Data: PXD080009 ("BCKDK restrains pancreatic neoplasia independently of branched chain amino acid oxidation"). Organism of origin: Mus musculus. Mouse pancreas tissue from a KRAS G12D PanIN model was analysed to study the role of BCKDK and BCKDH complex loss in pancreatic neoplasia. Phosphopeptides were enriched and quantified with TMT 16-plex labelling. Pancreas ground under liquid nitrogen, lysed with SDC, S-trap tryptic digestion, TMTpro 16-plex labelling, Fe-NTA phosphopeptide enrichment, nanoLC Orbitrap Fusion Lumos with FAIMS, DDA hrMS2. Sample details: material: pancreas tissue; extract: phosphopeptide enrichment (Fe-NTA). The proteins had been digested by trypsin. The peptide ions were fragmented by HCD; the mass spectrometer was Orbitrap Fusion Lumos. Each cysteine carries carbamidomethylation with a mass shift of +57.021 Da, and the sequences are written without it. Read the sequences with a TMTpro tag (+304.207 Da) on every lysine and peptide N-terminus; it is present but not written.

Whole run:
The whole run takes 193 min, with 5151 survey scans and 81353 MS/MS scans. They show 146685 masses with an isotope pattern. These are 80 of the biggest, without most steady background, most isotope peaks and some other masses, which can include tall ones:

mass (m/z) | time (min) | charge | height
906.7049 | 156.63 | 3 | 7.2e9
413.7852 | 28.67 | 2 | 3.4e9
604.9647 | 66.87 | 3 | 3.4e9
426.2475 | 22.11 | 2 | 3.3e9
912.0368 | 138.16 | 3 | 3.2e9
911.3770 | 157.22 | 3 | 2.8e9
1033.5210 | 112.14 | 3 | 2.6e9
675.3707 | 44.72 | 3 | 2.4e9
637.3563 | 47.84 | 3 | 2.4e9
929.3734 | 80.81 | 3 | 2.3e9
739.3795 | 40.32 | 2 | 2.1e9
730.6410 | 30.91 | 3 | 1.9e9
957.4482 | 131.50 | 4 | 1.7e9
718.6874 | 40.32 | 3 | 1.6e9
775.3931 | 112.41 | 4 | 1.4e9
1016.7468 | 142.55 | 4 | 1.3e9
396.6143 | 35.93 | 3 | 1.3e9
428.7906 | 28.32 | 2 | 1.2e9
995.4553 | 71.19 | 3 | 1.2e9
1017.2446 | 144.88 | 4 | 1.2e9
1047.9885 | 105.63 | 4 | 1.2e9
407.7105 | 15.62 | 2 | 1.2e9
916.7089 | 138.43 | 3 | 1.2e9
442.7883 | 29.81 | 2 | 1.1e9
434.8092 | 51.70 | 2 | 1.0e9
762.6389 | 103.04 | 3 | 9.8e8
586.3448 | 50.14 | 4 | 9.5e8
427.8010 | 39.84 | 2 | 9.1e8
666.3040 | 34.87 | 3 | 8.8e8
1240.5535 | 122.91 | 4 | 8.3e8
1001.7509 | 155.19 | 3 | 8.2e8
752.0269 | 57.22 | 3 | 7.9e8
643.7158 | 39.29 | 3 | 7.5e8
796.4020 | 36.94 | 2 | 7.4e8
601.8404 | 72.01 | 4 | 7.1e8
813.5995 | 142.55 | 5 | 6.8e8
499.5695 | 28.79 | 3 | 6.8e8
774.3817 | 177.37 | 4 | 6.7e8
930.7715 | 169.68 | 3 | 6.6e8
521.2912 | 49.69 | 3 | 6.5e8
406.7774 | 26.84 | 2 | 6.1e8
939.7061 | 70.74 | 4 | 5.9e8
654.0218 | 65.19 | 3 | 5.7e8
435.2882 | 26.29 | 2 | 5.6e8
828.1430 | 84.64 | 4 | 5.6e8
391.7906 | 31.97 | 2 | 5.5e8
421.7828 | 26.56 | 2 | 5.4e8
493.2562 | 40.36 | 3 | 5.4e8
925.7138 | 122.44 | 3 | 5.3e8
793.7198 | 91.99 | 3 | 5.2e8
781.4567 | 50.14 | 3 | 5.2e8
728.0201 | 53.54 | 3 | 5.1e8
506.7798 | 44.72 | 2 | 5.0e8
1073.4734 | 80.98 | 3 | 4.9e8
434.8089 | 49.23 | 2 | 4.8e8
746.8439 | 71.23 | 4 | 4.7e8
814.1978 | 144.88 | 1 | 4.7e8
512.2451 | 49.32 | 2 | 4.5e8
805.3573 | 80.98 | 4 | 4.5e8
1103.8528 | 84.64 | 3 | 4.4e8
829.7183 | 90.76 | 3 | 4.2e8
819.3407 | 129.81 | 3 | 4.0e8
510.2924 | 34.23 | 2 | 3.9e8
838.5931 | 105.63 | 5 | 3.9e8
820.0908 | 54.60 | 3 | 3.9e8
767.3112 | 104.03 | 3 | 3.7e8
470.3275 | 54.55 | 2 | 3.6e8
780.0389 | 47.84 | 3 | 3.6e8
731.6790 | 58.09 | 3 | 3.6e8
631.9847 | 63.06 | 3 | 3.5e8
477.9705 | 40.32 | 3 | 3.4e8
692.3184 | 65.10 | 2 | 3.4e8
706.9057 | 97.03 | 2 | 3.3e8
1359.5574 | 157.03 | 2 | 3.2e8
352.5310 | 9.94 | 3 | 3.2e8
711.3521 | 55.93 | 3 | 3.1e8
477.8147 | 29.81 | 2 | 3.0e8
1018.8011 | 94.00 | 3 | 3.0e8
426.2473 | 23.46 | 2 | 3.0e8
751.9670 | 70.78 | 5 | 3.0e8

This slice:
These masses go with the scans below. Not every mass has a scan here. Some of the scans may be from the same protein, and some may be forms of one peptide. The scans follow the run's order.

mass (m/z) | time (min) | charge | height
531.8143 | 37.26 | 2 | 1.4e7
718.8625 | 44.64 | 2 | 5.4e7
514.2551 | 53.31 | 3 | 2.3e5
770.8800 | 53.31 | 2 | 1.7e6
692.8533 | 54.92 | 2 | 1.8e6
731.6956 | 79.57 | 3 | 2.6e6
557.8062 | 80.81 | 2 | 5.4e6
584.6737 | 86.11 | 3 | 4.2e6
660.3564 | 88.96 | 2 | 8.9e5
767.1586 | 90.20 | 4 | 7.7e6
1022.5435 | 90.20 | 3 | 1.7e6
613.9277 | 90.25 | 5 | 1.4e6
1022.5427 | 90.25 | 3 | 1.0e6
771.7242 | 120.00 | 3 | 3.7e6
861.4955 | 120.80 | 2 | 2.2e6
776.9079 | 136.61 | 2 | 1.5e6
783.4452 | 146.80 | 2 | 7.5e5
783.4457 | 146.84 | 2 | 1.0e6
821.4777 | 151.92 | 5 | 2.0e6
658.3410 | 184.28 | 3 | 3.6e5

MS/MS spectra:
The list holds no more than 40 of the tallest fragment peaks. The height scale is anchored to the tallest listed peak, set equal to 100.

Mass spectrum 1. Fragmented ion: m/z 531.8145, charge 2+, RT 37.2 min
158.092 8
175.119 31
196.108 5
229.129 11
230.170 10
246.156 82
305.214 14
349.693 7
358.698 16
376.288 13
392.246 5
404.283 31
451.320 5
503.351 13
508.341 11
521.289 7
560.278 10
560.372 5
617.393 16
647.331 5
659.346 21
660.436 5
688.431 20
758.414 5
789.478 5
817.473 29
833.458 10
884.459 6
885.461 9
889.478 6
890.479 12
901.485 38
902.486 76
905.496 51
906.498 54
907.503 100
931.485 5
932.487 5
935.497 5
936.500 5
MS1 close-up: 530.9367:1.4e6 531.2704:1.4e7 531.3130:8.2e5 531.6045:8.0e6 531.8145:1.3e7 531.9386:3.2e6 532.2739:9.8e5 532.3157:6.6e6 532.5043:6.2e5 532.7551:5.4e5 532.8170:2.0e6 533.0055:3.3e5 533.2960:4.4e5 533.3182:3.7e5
Putative IDs: {"VVGGAEAR": "firm, 99%"}
Protein: Chymotrypsin-like elastase family member 1 (Cela1, Q91X79)
Peak labels:
158.092	y1-NH3
175.119	y1
229.129	y2-NH3
246.156	y2
305.214	intact tag
376.288	a1
404.283	b1
503.351	b2
560.278	y6
560.372	b3
617.393	b4
659.346	y7
660.436	a5
688.431	b5
789.478	a6
817.473	b6

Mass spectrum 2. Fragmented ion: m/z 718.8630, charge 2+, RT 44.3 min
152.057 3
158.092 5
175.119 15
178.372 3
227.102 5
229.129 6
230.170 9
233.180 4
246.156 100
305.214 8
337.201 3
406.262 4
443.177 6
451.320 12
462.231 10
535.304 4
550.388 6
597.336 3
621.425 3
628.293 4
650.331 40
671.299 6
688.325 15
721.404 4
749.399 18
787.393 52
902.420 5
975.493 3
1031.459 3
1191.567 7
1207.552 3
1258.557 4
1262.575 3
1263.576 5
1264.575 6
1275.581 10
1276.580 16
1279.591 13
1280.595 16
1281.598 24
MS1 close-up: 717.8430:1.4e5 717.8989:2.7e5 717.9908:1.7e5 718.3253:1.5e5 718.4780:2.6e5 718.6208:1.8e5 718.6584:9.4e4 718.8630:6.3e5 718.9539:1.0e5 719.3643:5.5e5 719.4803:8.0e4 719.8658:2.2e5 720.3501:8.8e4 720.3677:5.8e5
Putative IDs: {"TEDVPETDAR": "firm, 99%"}
Protein: Chymotrypsin-like elastase family member 1 (Cela1, Q91X79)
Peak labels:
158.092	y1-NH3
175.119	y1
227.102	internal PE
229.129	y2-NH3
246.156	y2
305.214	intact tag
406.262	b1
443.177	internal PETD
462.231	y4
535.304	b2
650.331	b3
671.299	y6-NH3
688.325	y6
721.404	a4
749.399	b4
787.393	y7
902.420	y8
975.493	b6
1031.459	y9
1191.567	b8

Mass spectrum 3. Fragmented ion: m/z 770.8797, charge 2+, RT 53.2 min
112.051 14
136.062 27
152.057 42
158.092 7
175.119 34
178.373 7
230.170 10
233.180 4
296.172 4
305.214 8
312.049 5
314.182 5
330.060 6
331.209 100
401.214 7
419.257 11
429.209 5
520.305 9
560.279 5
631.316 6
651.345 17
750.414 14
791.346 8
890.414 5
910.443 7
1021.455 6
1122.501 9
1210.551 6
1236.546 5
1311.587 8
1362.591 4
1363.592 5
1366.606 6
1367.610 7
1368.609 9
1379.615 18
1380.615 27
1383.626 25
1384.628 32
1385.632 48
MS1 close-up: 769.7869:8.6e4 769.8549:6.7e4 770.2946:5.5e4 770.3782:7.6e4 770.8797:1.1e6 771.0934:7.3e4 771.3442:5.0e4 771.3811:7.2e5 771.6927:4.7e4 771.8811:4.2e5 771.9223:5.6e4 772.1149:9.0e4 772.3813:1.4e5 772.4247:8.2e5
Putative IDs: {"NTMVCAGGDGVR": "firm, 99%"}
Protein: Chymotrypsin-like elastase family member 1 (Cela1, Q91X79)
Peak labels:
158.092	y1-NH3
175.119	y1
305.214	intact tag
314.182	y3-NH3
331.209	y3
419.257	b1
429.209	y4-NH3
520.305	b2
560.279	y6
631.316	y7
651.345	b3
750.414	b4
791.346	y8
890.414	y9
910.443	b5
1021.455	y10
1122.501	y11
1210.551	b9

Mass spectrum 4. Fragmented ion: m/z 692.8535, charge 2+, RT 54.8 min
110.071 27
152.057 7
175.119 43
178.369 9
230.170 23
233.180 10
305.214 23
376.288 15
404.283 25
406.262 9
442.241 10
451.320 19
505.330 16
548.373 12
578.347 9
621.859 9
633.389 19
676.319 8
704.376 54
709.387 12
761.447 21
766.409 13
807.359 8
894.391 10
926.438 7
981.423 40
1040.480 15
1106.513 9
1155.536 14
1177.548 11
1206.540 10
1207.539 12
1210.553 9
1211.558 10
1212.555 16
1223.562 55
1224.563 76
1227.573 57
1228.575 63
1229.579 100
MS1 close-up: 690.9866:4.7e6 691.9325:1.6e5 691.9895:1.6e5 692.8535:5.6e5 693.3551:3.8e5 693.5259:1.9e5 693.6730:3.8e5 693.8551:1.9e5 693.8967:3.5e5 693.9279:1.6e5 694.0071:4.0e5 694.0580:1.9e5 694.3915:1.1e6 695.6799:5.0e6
Putative IDs: {"VSSMGCNVAR": "firm, 99%"}
Protein: Chymotrypsin-like elastase family member 1 (Cela1, Q91X79)
Peak labels:
175.119	y1
305.214	intact tag
376.288	a1
404.283	b1
442.241	y4-NH3
578.347	b3
676.319	y6
709.387	b4
766.409	b5
807.359	y7
894.391	y8
926.438	b6
981.423	y9
1040.480	b7

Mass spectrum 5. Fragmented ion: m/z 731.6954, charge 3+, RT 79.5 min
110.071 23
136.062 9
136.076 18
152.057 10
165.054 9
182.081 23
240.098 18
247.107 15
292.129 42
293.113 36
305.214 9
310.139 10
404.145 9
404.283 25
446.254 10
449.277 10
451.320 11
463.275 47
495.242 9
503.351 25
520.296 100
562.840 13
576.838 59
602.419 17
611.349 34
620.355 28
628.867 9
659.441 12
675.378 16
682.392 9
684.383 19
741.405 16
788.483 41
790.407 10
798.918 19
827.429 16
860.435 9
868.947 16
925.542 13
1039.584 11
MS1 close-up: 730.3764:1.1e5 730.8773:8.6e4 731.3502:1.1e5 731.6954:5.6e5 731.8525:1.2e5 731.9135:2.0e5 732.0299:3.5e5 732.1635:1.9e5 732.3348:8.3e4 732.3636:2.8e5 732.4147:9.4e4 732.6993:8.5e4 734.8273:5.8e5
Putative IDs: {"VVVGEHNLSQNDGTEQY": "firm, 99%"}
Protein: Chymotrypsin-like elastase family member 1 (Cela1, Q91X79)
Peak labels:
110.071	Imm-H
136.076	Imm-Y
182.081	y1
292.129	y2-H2O
293.113	y2-NH3
305.214	intact tag
310.139	y2
404.283	b1
463.275	b6²⁺
503.351	b2
520.296	b7²⁺
576.838	b8²⁺
602.419	b3
611.349	b9-H2O²⁺
620.355	b9²⁺
659.441	b4
675.378	b10-H2O²⁺
684.383	b10²⁺
741.405	b11²⁺
788.483	b5
790.407	b12-NH3²⁺
798.918	b12²⁺
827.429	b13²⁺
868.947	b14-H2O²⁺
925.542	b6
1039.584	b7

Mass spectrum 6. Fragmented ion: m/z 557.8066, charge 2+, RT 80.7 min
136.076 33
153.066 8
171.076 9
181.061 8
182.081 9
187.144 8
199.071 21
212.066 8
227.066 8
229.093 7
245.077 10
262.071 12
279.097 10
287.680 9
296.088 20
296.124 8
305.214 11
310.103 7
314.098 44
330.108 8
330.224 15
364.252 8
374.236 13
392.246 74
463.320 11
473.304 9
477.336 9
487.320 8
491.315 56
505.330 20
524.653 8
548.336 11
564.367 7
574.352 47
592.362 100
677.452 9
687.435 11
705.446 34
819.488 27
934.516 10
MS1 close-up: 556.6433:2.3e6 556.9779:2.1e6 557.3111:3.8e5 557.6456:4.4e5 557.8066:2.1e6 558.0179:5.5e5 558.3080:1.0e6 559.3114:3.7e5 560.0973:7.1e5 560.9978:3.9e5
Putative IDs: {"SVTLNNY": "firm, 99%"}
Protein: Chymotrypsin-like elastase family member 1 (Cela1, Q91X79)
Peak labels:
136.076	Imm-Y
182.081	y1
229.093	internal NN
279.097	y2-NH3
296.124	y2
305.214	intact tag
364.252	a1
392.246	b1
463.320	a2
473.304	b2-H2O
491.315	b2
564.367	a3
574.352	b3-H2O
592.362	b3
677.452	a4
687.435	b4-H2O
705.446	b4
819.488	b5

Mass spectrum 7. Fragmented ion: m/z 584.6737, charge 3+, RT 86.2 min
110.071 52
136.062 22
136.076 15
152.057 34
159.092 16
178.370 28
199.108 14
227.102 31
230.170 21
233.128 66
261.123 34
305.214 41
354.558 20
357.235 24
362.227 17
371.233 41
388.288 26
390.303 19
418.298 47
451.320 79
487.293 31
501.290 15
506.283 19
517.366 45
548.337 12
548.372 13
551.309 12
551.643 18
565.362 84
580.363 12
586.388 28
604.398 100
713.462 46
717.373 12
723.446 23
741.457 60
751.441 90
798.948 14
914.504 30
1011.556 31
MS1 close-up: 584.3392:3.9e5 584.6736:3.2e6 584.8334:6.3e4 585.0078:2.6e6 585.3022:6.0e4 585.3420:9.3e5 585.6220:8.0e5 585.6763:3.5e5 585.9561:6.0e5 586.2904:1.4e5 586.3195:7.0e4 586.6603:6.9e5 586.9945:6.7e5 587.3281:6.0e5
Putative IDs: {"IVSHPYWNK": "firm, 99%"}
Protein: Chymotrypsin-like elastase family member 1 (Cela1, Q91X79)
Peak labels:
110.071	Imm-H
136.076	Imm-Y
159.092	Imm-W
233.128	internal PY-CO
261.123	internal PY
305.214	intact tag
362.227	b4-H2O²⁺
371.233	b4²⁺
390.303	a1
418.298	b1
451.320	y1
501.290	b6²⁺
506.283	y5²⁺
517.366	b2
548.337	y2-NH3
565.362	y2
586.388	b3-H2O
604.398	b3
713.462	a4
723.446	b4-H2O
741.457	b4
751.441	y3
914.504	y4
1011.556	y5

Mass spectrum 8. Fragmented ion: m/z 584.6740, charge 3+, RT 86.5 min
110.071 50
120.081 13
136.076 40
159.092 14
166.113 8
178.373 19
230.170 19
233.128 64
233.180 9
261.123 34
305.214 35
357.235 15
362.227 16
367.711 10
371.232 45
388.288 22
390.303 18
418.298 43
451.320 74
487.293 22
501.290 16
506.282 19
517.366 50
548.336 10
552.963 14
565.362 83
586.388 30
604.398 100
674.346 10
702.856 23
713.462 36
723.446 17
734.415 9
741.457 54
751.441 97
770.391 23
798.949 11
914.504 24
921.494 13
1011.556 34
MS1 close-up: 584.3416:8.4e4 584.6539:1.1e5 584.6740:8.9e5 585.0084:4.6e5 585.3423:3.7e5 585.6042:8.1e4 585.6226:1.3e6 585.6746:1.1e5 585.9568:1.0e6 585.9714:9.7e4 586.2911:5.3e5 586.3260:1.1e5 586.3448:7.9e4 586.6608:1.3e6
Same precursor as scan 7 and at about the same time. Recurring here: scan 7's b4²⁺, b6²⁺, y1, y2, y3, y4, y5 and y5²⁺.
Putative IDs: {"IVSHPYWNK": "firm, 99%"}
Protein: Chymotrypsin-like elastase family member 1 (Cela1, Q91X79)
Peak labels:
110.071	Imm-H
136.076	Imm-Y
159.092	Imm-W
233.128	internal PY-CO
261.123	internal PY
305.214	intact tag
362.227	b4-H2O²⁺
367.711	y3-NH3²⁺
371.232	b4²⁺
390.303	a1
418.298	b1
451.320	y1
501.290	b6²⁺
506.282	y5²⁺
517.366	b2
548.336	y2-NH3
565.362	y2
586.388	b3-H2O
604.398	b3
713.462	a4
723.446	b4-H2O
734.415	y3-NH3
741.457	b4
751.441	y3
914.504	y4
1011.556	y5

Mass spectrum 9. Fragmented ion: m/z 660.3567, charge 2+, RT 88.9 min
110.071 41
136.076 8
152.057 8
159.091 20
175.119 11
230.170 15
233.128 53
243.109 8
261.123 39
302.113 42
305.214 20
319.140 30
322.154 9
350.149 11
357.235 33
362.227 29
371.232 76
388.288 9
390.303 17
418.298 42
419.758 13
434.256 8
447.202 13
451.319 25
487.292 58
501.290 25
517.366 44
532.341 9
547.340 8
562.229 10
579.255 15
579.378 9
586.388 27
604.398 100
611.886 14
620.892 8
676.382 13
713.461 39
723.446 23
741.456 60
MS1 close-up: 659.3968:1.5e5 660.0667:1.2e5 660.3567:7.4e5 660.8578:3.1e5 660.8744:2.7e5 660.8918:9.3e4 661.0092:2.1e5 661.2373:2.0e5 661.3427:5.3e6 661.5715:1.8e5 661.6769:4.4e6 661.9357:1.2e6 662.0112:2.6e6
Compared with scan 7, this peptide measures about 432.30 Da lighter. Recurring here: that scan's b1, b2, b3, b4, b4²⁺ and b6²⁺. Moved by the same mass: that scan's y3 to 319.140 (y2 here), y5 to 579.255 (y4 here).
Putative IDs: {"IVSHPYWN": "firm, 99%"}
Protein: Chymotrypsin-like elastase family member 1 (Cela1, Q91X79)
Peak labels:
110.071	Imm-H
136.076	Imm-Y
159.091	Imm-W
233.128	internal PY-CO
261.123	internal PY
302.113	y2-NH3
305.214	intact tag
319.140	y2
350.149	y5-NH3²⁺
362.227	b4-H2O²⁺
371.232	b4²⁺
390.303	a1
418.298	b1
419.758	b5²⁺
447.202	internal PYW
501.290	b6²⁺
517.366	b2
562.229	y4-NH3
579.255	y4
586.388	b3-H2O
604.398	b3
713.461	a4
723.446	b4-H2O
741.456	b4

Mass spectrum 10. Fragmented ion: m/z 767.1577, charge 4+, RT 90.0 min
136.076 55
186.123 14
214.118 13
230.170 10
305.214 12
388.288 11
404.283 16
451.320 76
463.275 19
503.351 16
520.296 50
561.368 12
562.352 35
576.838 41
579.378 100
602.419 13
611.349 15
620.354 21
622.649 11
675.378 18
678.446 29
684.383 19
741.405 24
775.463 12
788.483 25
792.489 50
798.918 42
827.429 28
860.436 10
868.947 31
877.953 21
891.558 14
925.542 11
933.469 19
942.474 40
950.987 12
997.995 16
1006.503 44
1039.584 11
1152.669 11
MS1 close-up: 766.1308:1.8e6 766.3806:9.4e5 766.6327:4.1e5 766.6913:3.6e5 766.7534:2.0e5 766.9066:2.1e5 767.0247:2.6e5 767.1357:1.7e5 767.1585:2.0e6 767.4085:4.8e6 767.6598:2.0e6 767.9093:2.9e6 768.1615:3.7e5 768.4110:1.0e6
Against scan 5, this peptide measures about 872.54 Da heavier. Recurring here: scan 5's b7, b7²⁺, b8²⁺, b9²⁺, b10²⁺, b11²⁺, b12²⁺ and b13²⁺.
Putative IDs: {"VVVGEHNLSQNDGTEQYVNVQK": "firm, 99%"}
Protein: Chymotrypsin-like elastase family member 1 (Cela1, Q91X79)
Peak labels:
136.076	Imm-Y
186.123	internal VN-CO
214.118	internal VN
305.214	intact tag
404.283	b1
451.320	y1
463.275	b6²⁺
503.351	b2
520.296	b7²⁺
561.368	y2-H2O
562.352	y2-NH3
576.838	b8²⁺
579.378	y2
602.419	b3
611.349	b9-H2O²⁺
620.354	b9²⁺
675.378	b10-H2O²⁺
678.446	y3
684.383	b10²⁺
741.405	b11²⁺
775.463	y4-NH3
788.483	b5
792.489	y4
798.918	b12²⁺
827.429	b13²⁺
868.947	b14-H2O²⁺
877.953	b14²⁺
891.558	y5
925.542	b6
933.469	b15-H2O²⁺
942.474	b15²⁺
997.995	b16-NH3²⁺
1006.503	b16²⁺
1039.584	b7
1152.669	b8

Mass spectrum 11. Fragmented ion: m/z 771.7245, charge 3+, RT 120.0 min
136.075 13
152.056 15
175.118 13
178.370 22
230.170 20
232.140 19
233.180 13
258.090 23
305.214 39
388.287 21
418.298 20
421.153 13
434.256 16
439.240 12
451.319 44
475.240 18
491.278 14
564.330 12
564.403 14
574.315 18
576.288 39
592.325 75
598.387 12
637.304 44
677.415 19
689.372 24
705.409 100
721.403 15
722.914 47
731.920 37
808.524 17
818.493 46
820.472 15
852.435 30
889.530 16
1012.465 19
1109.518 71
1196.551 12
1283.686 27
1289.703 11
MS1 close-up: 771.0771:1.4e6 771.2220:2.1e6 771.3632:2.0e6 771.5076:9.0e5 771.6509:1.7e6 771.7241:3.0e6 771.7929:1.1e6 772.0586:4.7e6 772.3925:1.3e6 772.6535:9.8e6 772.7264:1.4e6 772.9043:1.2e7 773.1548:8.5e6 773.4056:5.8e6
Putative IDs: {"EGTILANNSPCYITGWGR": "firm, 99%"}
Protein: Chymotrypsin-like elastase family member 1 (Cela1, Q91X79)
Peak labels:
136.075	Imm-Y
175.118	y1
232.140	y2
258.090	internal PC
305.214	intact tag
421.153	internal PCY
434.256	b1
475.240	y4
491.278	b2
564.330	a3
574.315	b3-H2O
576.288	y5
592.325	b3
677.415	a4
689.372	y6
705.409	b4
818.493	b5
852.435	y7
889.530	b6
1012.465	y8
1109.518	y9
1196.551	y10
1283.686	b10-H2O

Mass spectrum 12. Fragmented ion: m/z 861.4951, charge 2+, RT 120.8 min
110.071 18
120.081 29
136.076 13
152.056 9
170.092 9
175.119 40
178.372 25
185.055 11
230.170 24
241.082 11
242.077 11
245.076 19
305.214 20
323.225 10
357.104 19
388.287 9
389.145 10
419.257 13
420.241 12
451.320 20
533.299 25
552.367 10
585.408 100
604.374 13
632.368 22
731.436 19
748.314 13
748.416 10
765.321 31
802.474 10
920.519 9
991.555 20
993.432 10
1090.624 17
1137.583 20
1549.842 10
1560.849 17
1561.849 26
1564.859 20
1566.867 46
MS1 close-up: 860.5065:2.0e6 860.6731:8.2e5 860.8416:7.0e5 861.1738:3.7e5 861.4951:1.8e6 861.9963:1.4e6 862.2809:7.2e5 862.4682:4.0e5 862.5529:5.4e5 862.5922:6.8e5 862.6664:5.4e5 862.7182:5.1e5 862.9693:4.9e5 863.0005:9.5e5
Putative IDs: {"NNVVAGYDIALLR": "firm, 99%"}
Protein: Chymotrypsin-like elastase family member 1 (Cela1, Q91X79)
Peak labels:
136.076	Imm-Y
175.119	y1
305.214	intact tag
419.257	b1
533.299	b2
585.408	y5
604.374	a3
632.368	b3
731.436	b4
802.474	b5
920.519	y8
991.555	y9
1090.624	y10
1137.583	b8

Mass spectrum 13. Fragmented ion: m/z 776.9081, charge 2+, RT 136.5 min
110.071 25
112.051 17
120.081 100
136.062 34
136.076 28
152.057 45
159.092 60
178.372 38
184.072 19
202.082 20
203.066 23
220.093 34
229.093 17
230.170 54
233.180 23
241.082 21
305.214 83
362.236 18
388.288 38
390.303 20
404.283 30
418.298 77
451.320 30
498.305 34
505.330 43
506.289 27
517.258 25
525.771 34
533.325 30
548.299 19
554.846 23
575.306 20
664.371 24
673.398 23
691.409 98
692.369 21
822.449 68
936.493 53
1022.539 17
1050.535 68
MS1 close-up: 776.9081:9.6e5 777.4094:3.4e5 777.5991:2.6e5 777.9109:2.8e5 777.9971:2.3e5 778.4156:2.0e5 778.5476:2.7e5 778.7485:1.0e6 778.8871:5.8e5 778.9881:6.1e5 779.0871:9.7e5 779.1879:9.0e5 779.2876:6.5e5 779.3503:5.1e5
Putative IDs: {"ISWMNNVIASN": "firm, 99%"}
Protein: Chymotrypsin-like elastase family member 1 (Cela1, Q91X79)
Peak labels:
159.092	Imm-W
202.082	y2-H2O
203.066	y2-NH3
220.093	y2
305.214	intact tag
390.303	a1
418.298	b1
505.330	b2
673.398	b3-H2O
691.409	b3
822.449	b4
936.493	b5
1022.539	a6
1050.535	b6

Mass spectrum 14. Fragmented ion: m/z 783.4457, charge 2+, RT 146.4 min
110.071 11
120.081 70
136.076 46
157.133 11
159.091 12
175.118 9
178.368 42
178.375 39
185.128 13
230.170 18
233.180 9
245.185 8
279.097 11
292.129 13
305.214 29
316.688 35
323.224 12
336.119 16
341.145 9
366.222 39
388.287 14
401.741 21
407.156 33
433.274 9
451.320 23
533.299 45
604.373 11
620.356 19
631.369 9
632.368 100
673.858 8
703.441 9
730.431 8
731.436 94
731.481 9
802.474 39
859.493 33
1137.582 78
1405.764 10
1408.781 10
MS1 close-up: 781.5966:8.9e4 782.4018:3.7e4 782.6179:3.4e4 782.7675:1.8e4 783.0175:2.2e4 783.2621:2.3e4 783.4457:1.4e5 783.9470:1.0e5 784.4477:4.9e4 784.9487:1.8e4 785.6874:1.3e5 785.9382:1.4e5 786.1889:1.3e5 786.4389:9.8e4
Compared with scan 12, this peptide measures about 156.10 Da lighter. Shared peaks include that scan's b2, b3, b4, b5 and b8.
Putative IDs: {"NNVVAGYDIALL": "firm, 99%"}
Protein: Chymotrypsin-like elastase family member 1 (Cela1, Q91X79)
Peak labels:
136.076	Imm-Y
157.133	internal IA-CO
185.128	internal IA
245.185	y2
279.097	internal YD
292.129	internal AGY
305.214	intact tag
336.119	internal GYD
407.156	internal AGYD
533.299	b2
604.373	a3
632.368	b3
703.441	a4
731.436	b4
802.474	b5
859.493	b6
1137.582	b8

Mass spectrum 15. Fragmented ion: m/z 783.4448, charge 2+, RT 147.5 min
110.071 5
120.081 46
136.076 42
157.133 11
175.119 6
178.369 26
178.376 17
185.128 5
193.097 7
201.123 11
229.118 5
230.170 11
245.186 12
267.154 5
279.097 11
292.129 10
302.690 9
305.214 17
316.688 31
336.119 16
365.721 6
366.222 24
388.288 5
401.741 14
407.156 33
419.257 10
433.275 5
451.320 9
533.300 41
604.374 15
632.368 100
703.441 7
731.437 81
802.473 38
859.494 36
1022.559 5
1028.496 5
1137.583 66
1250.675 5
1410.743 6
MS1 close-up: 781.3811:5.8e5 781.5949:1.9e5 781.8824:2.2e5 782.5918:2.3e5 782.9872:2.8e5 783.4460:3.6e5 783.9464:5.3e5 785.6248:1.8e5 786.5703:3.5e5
The same precursor as scan 14. Recurring here: that scan's b2, b3, b4, b5, b6, b8 and y2.
Putative IDs: {"NNVVAGYDIALL": "firm, 99%"}
Protein: Chymotrypsin-like elastase family member 1 (Cela1, Q91X79)
Peak labels:
136.076	Imm-Y
157.133	internal IA-CO
185.128	internal IA
201.123	internal DI-CO
229.118	internal DI
245.186	y2
279.097	internal YD
292.129	internal AGY
305.214	intact tag
336.119	internal GYD
407.156	internal AGYD
419.257	b1
533.300	b2
604.374	a3
632.368	b3
703.441	a4
731.437	b4
802.473	b5
859.494	b6
1022.559	b7
1137.583	b8
1250.675	b9

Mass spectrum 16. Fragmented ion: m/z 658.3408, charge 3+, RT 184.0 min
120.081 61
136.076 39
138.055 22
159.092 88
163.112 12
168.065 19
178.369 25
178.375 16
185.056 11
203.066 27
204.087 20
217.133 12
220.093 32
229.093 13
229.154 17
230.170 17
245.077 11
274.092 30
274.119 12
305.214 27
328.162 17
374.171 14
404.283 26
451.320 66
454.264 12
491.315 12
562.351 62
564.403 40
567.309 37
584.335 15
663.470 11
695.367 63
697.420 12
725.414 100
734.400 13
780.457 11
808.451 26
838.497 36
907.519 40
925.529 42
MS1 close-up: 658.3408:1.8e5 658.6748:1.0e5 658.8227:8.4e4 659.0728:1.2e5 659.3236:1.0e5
Against scan 13, the neutral mass is about 420.20 Da heavier. Shared peaks include that scan's y2. Shifted by that mass: that scan's b1 to 838.497 (b5 here), b2 to 925.529 (b6 here).
Putative IDs: {"VSAYISWMNNVIASN": "firm, 99%"}
Protein: Chymotrypsin-like elastase family member 1 (Cela1, Q91X79)
Peak labels:
136.076	Imm-Y
159.092	Imm-W
203.066	y2-NH3
220.093	y2
229.093	internal NN
274.119	internal SW
305.214	intact tag
328.162	internal NNV
404.283	b1
491.315	b2
562.351	b3
697.420	a4
725.414	b4
838.497	b5
907.519	b6-H2O
925.529	b6

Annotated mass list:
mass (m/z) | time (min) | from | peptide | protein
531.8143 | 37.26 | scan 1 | VVGGAEAR | Cela1
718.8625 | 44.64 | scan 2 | TEDVPETDAR | Cela1
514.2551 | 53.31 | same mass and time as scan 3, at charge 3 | NTMVCAGGDGVR | Cela1
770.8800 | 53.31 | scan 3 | NTMVCAGGDGVR | Cela1
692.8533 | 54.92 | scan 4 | VSSMGCNVAR | Cela1
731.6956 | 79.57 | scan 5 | VVVGEHNLSQNDGTEQY | Cela1
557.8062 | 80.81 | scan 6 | SVTLNNY | Cela1
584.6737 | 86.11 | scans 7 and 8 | IVSHPYWNK | Cela1
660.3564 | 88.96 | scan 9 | IVSHPYWN | Cela1
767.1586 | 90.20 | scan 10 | VVVGEHNLSQNDGTEQYVNVQK | Cela1
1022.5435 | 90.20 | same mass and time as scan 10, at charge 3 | VVVGEHNLSQNDGTEQYVNVQK | Cela1
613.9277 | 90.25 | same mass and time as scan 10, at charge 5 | VVVGEHNLSQNDGTEQYVNVQK | Cela1
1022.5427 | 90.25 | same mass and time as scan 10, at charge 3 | VVVGEHNLSQNDGTEQYVNVQK | Cela1
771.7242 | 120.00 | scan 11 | EGTILANNSPCYITGWGR | Cela1
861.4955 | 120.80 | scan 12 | NNVVAGYDIALLR | Cela1
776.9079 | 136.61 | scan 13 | ISWMNNVIASN | Cela1
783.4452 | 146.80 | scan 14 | NNVVAGYDIALL | Cela1
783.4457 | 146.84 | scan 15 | NNVVAGYDIALL | Cela1
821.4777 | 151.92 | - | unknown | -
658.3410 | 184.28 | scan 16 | VSAYISWMNNVIASN | Cela1

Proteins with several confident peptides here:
- Scans 1, 2, 3, 4, 5, 6, 7, 8, 9, 10, 11, 12, 13, 14, 15 and 16: 14 peptides of Chymotrypsin-like elastase family member 1 (Cela1, Q91X79). These scans cover residues 17-34, 81-124, 128-134, 143-160, 196-207, 235-244 and 252-266 of its 266 residues.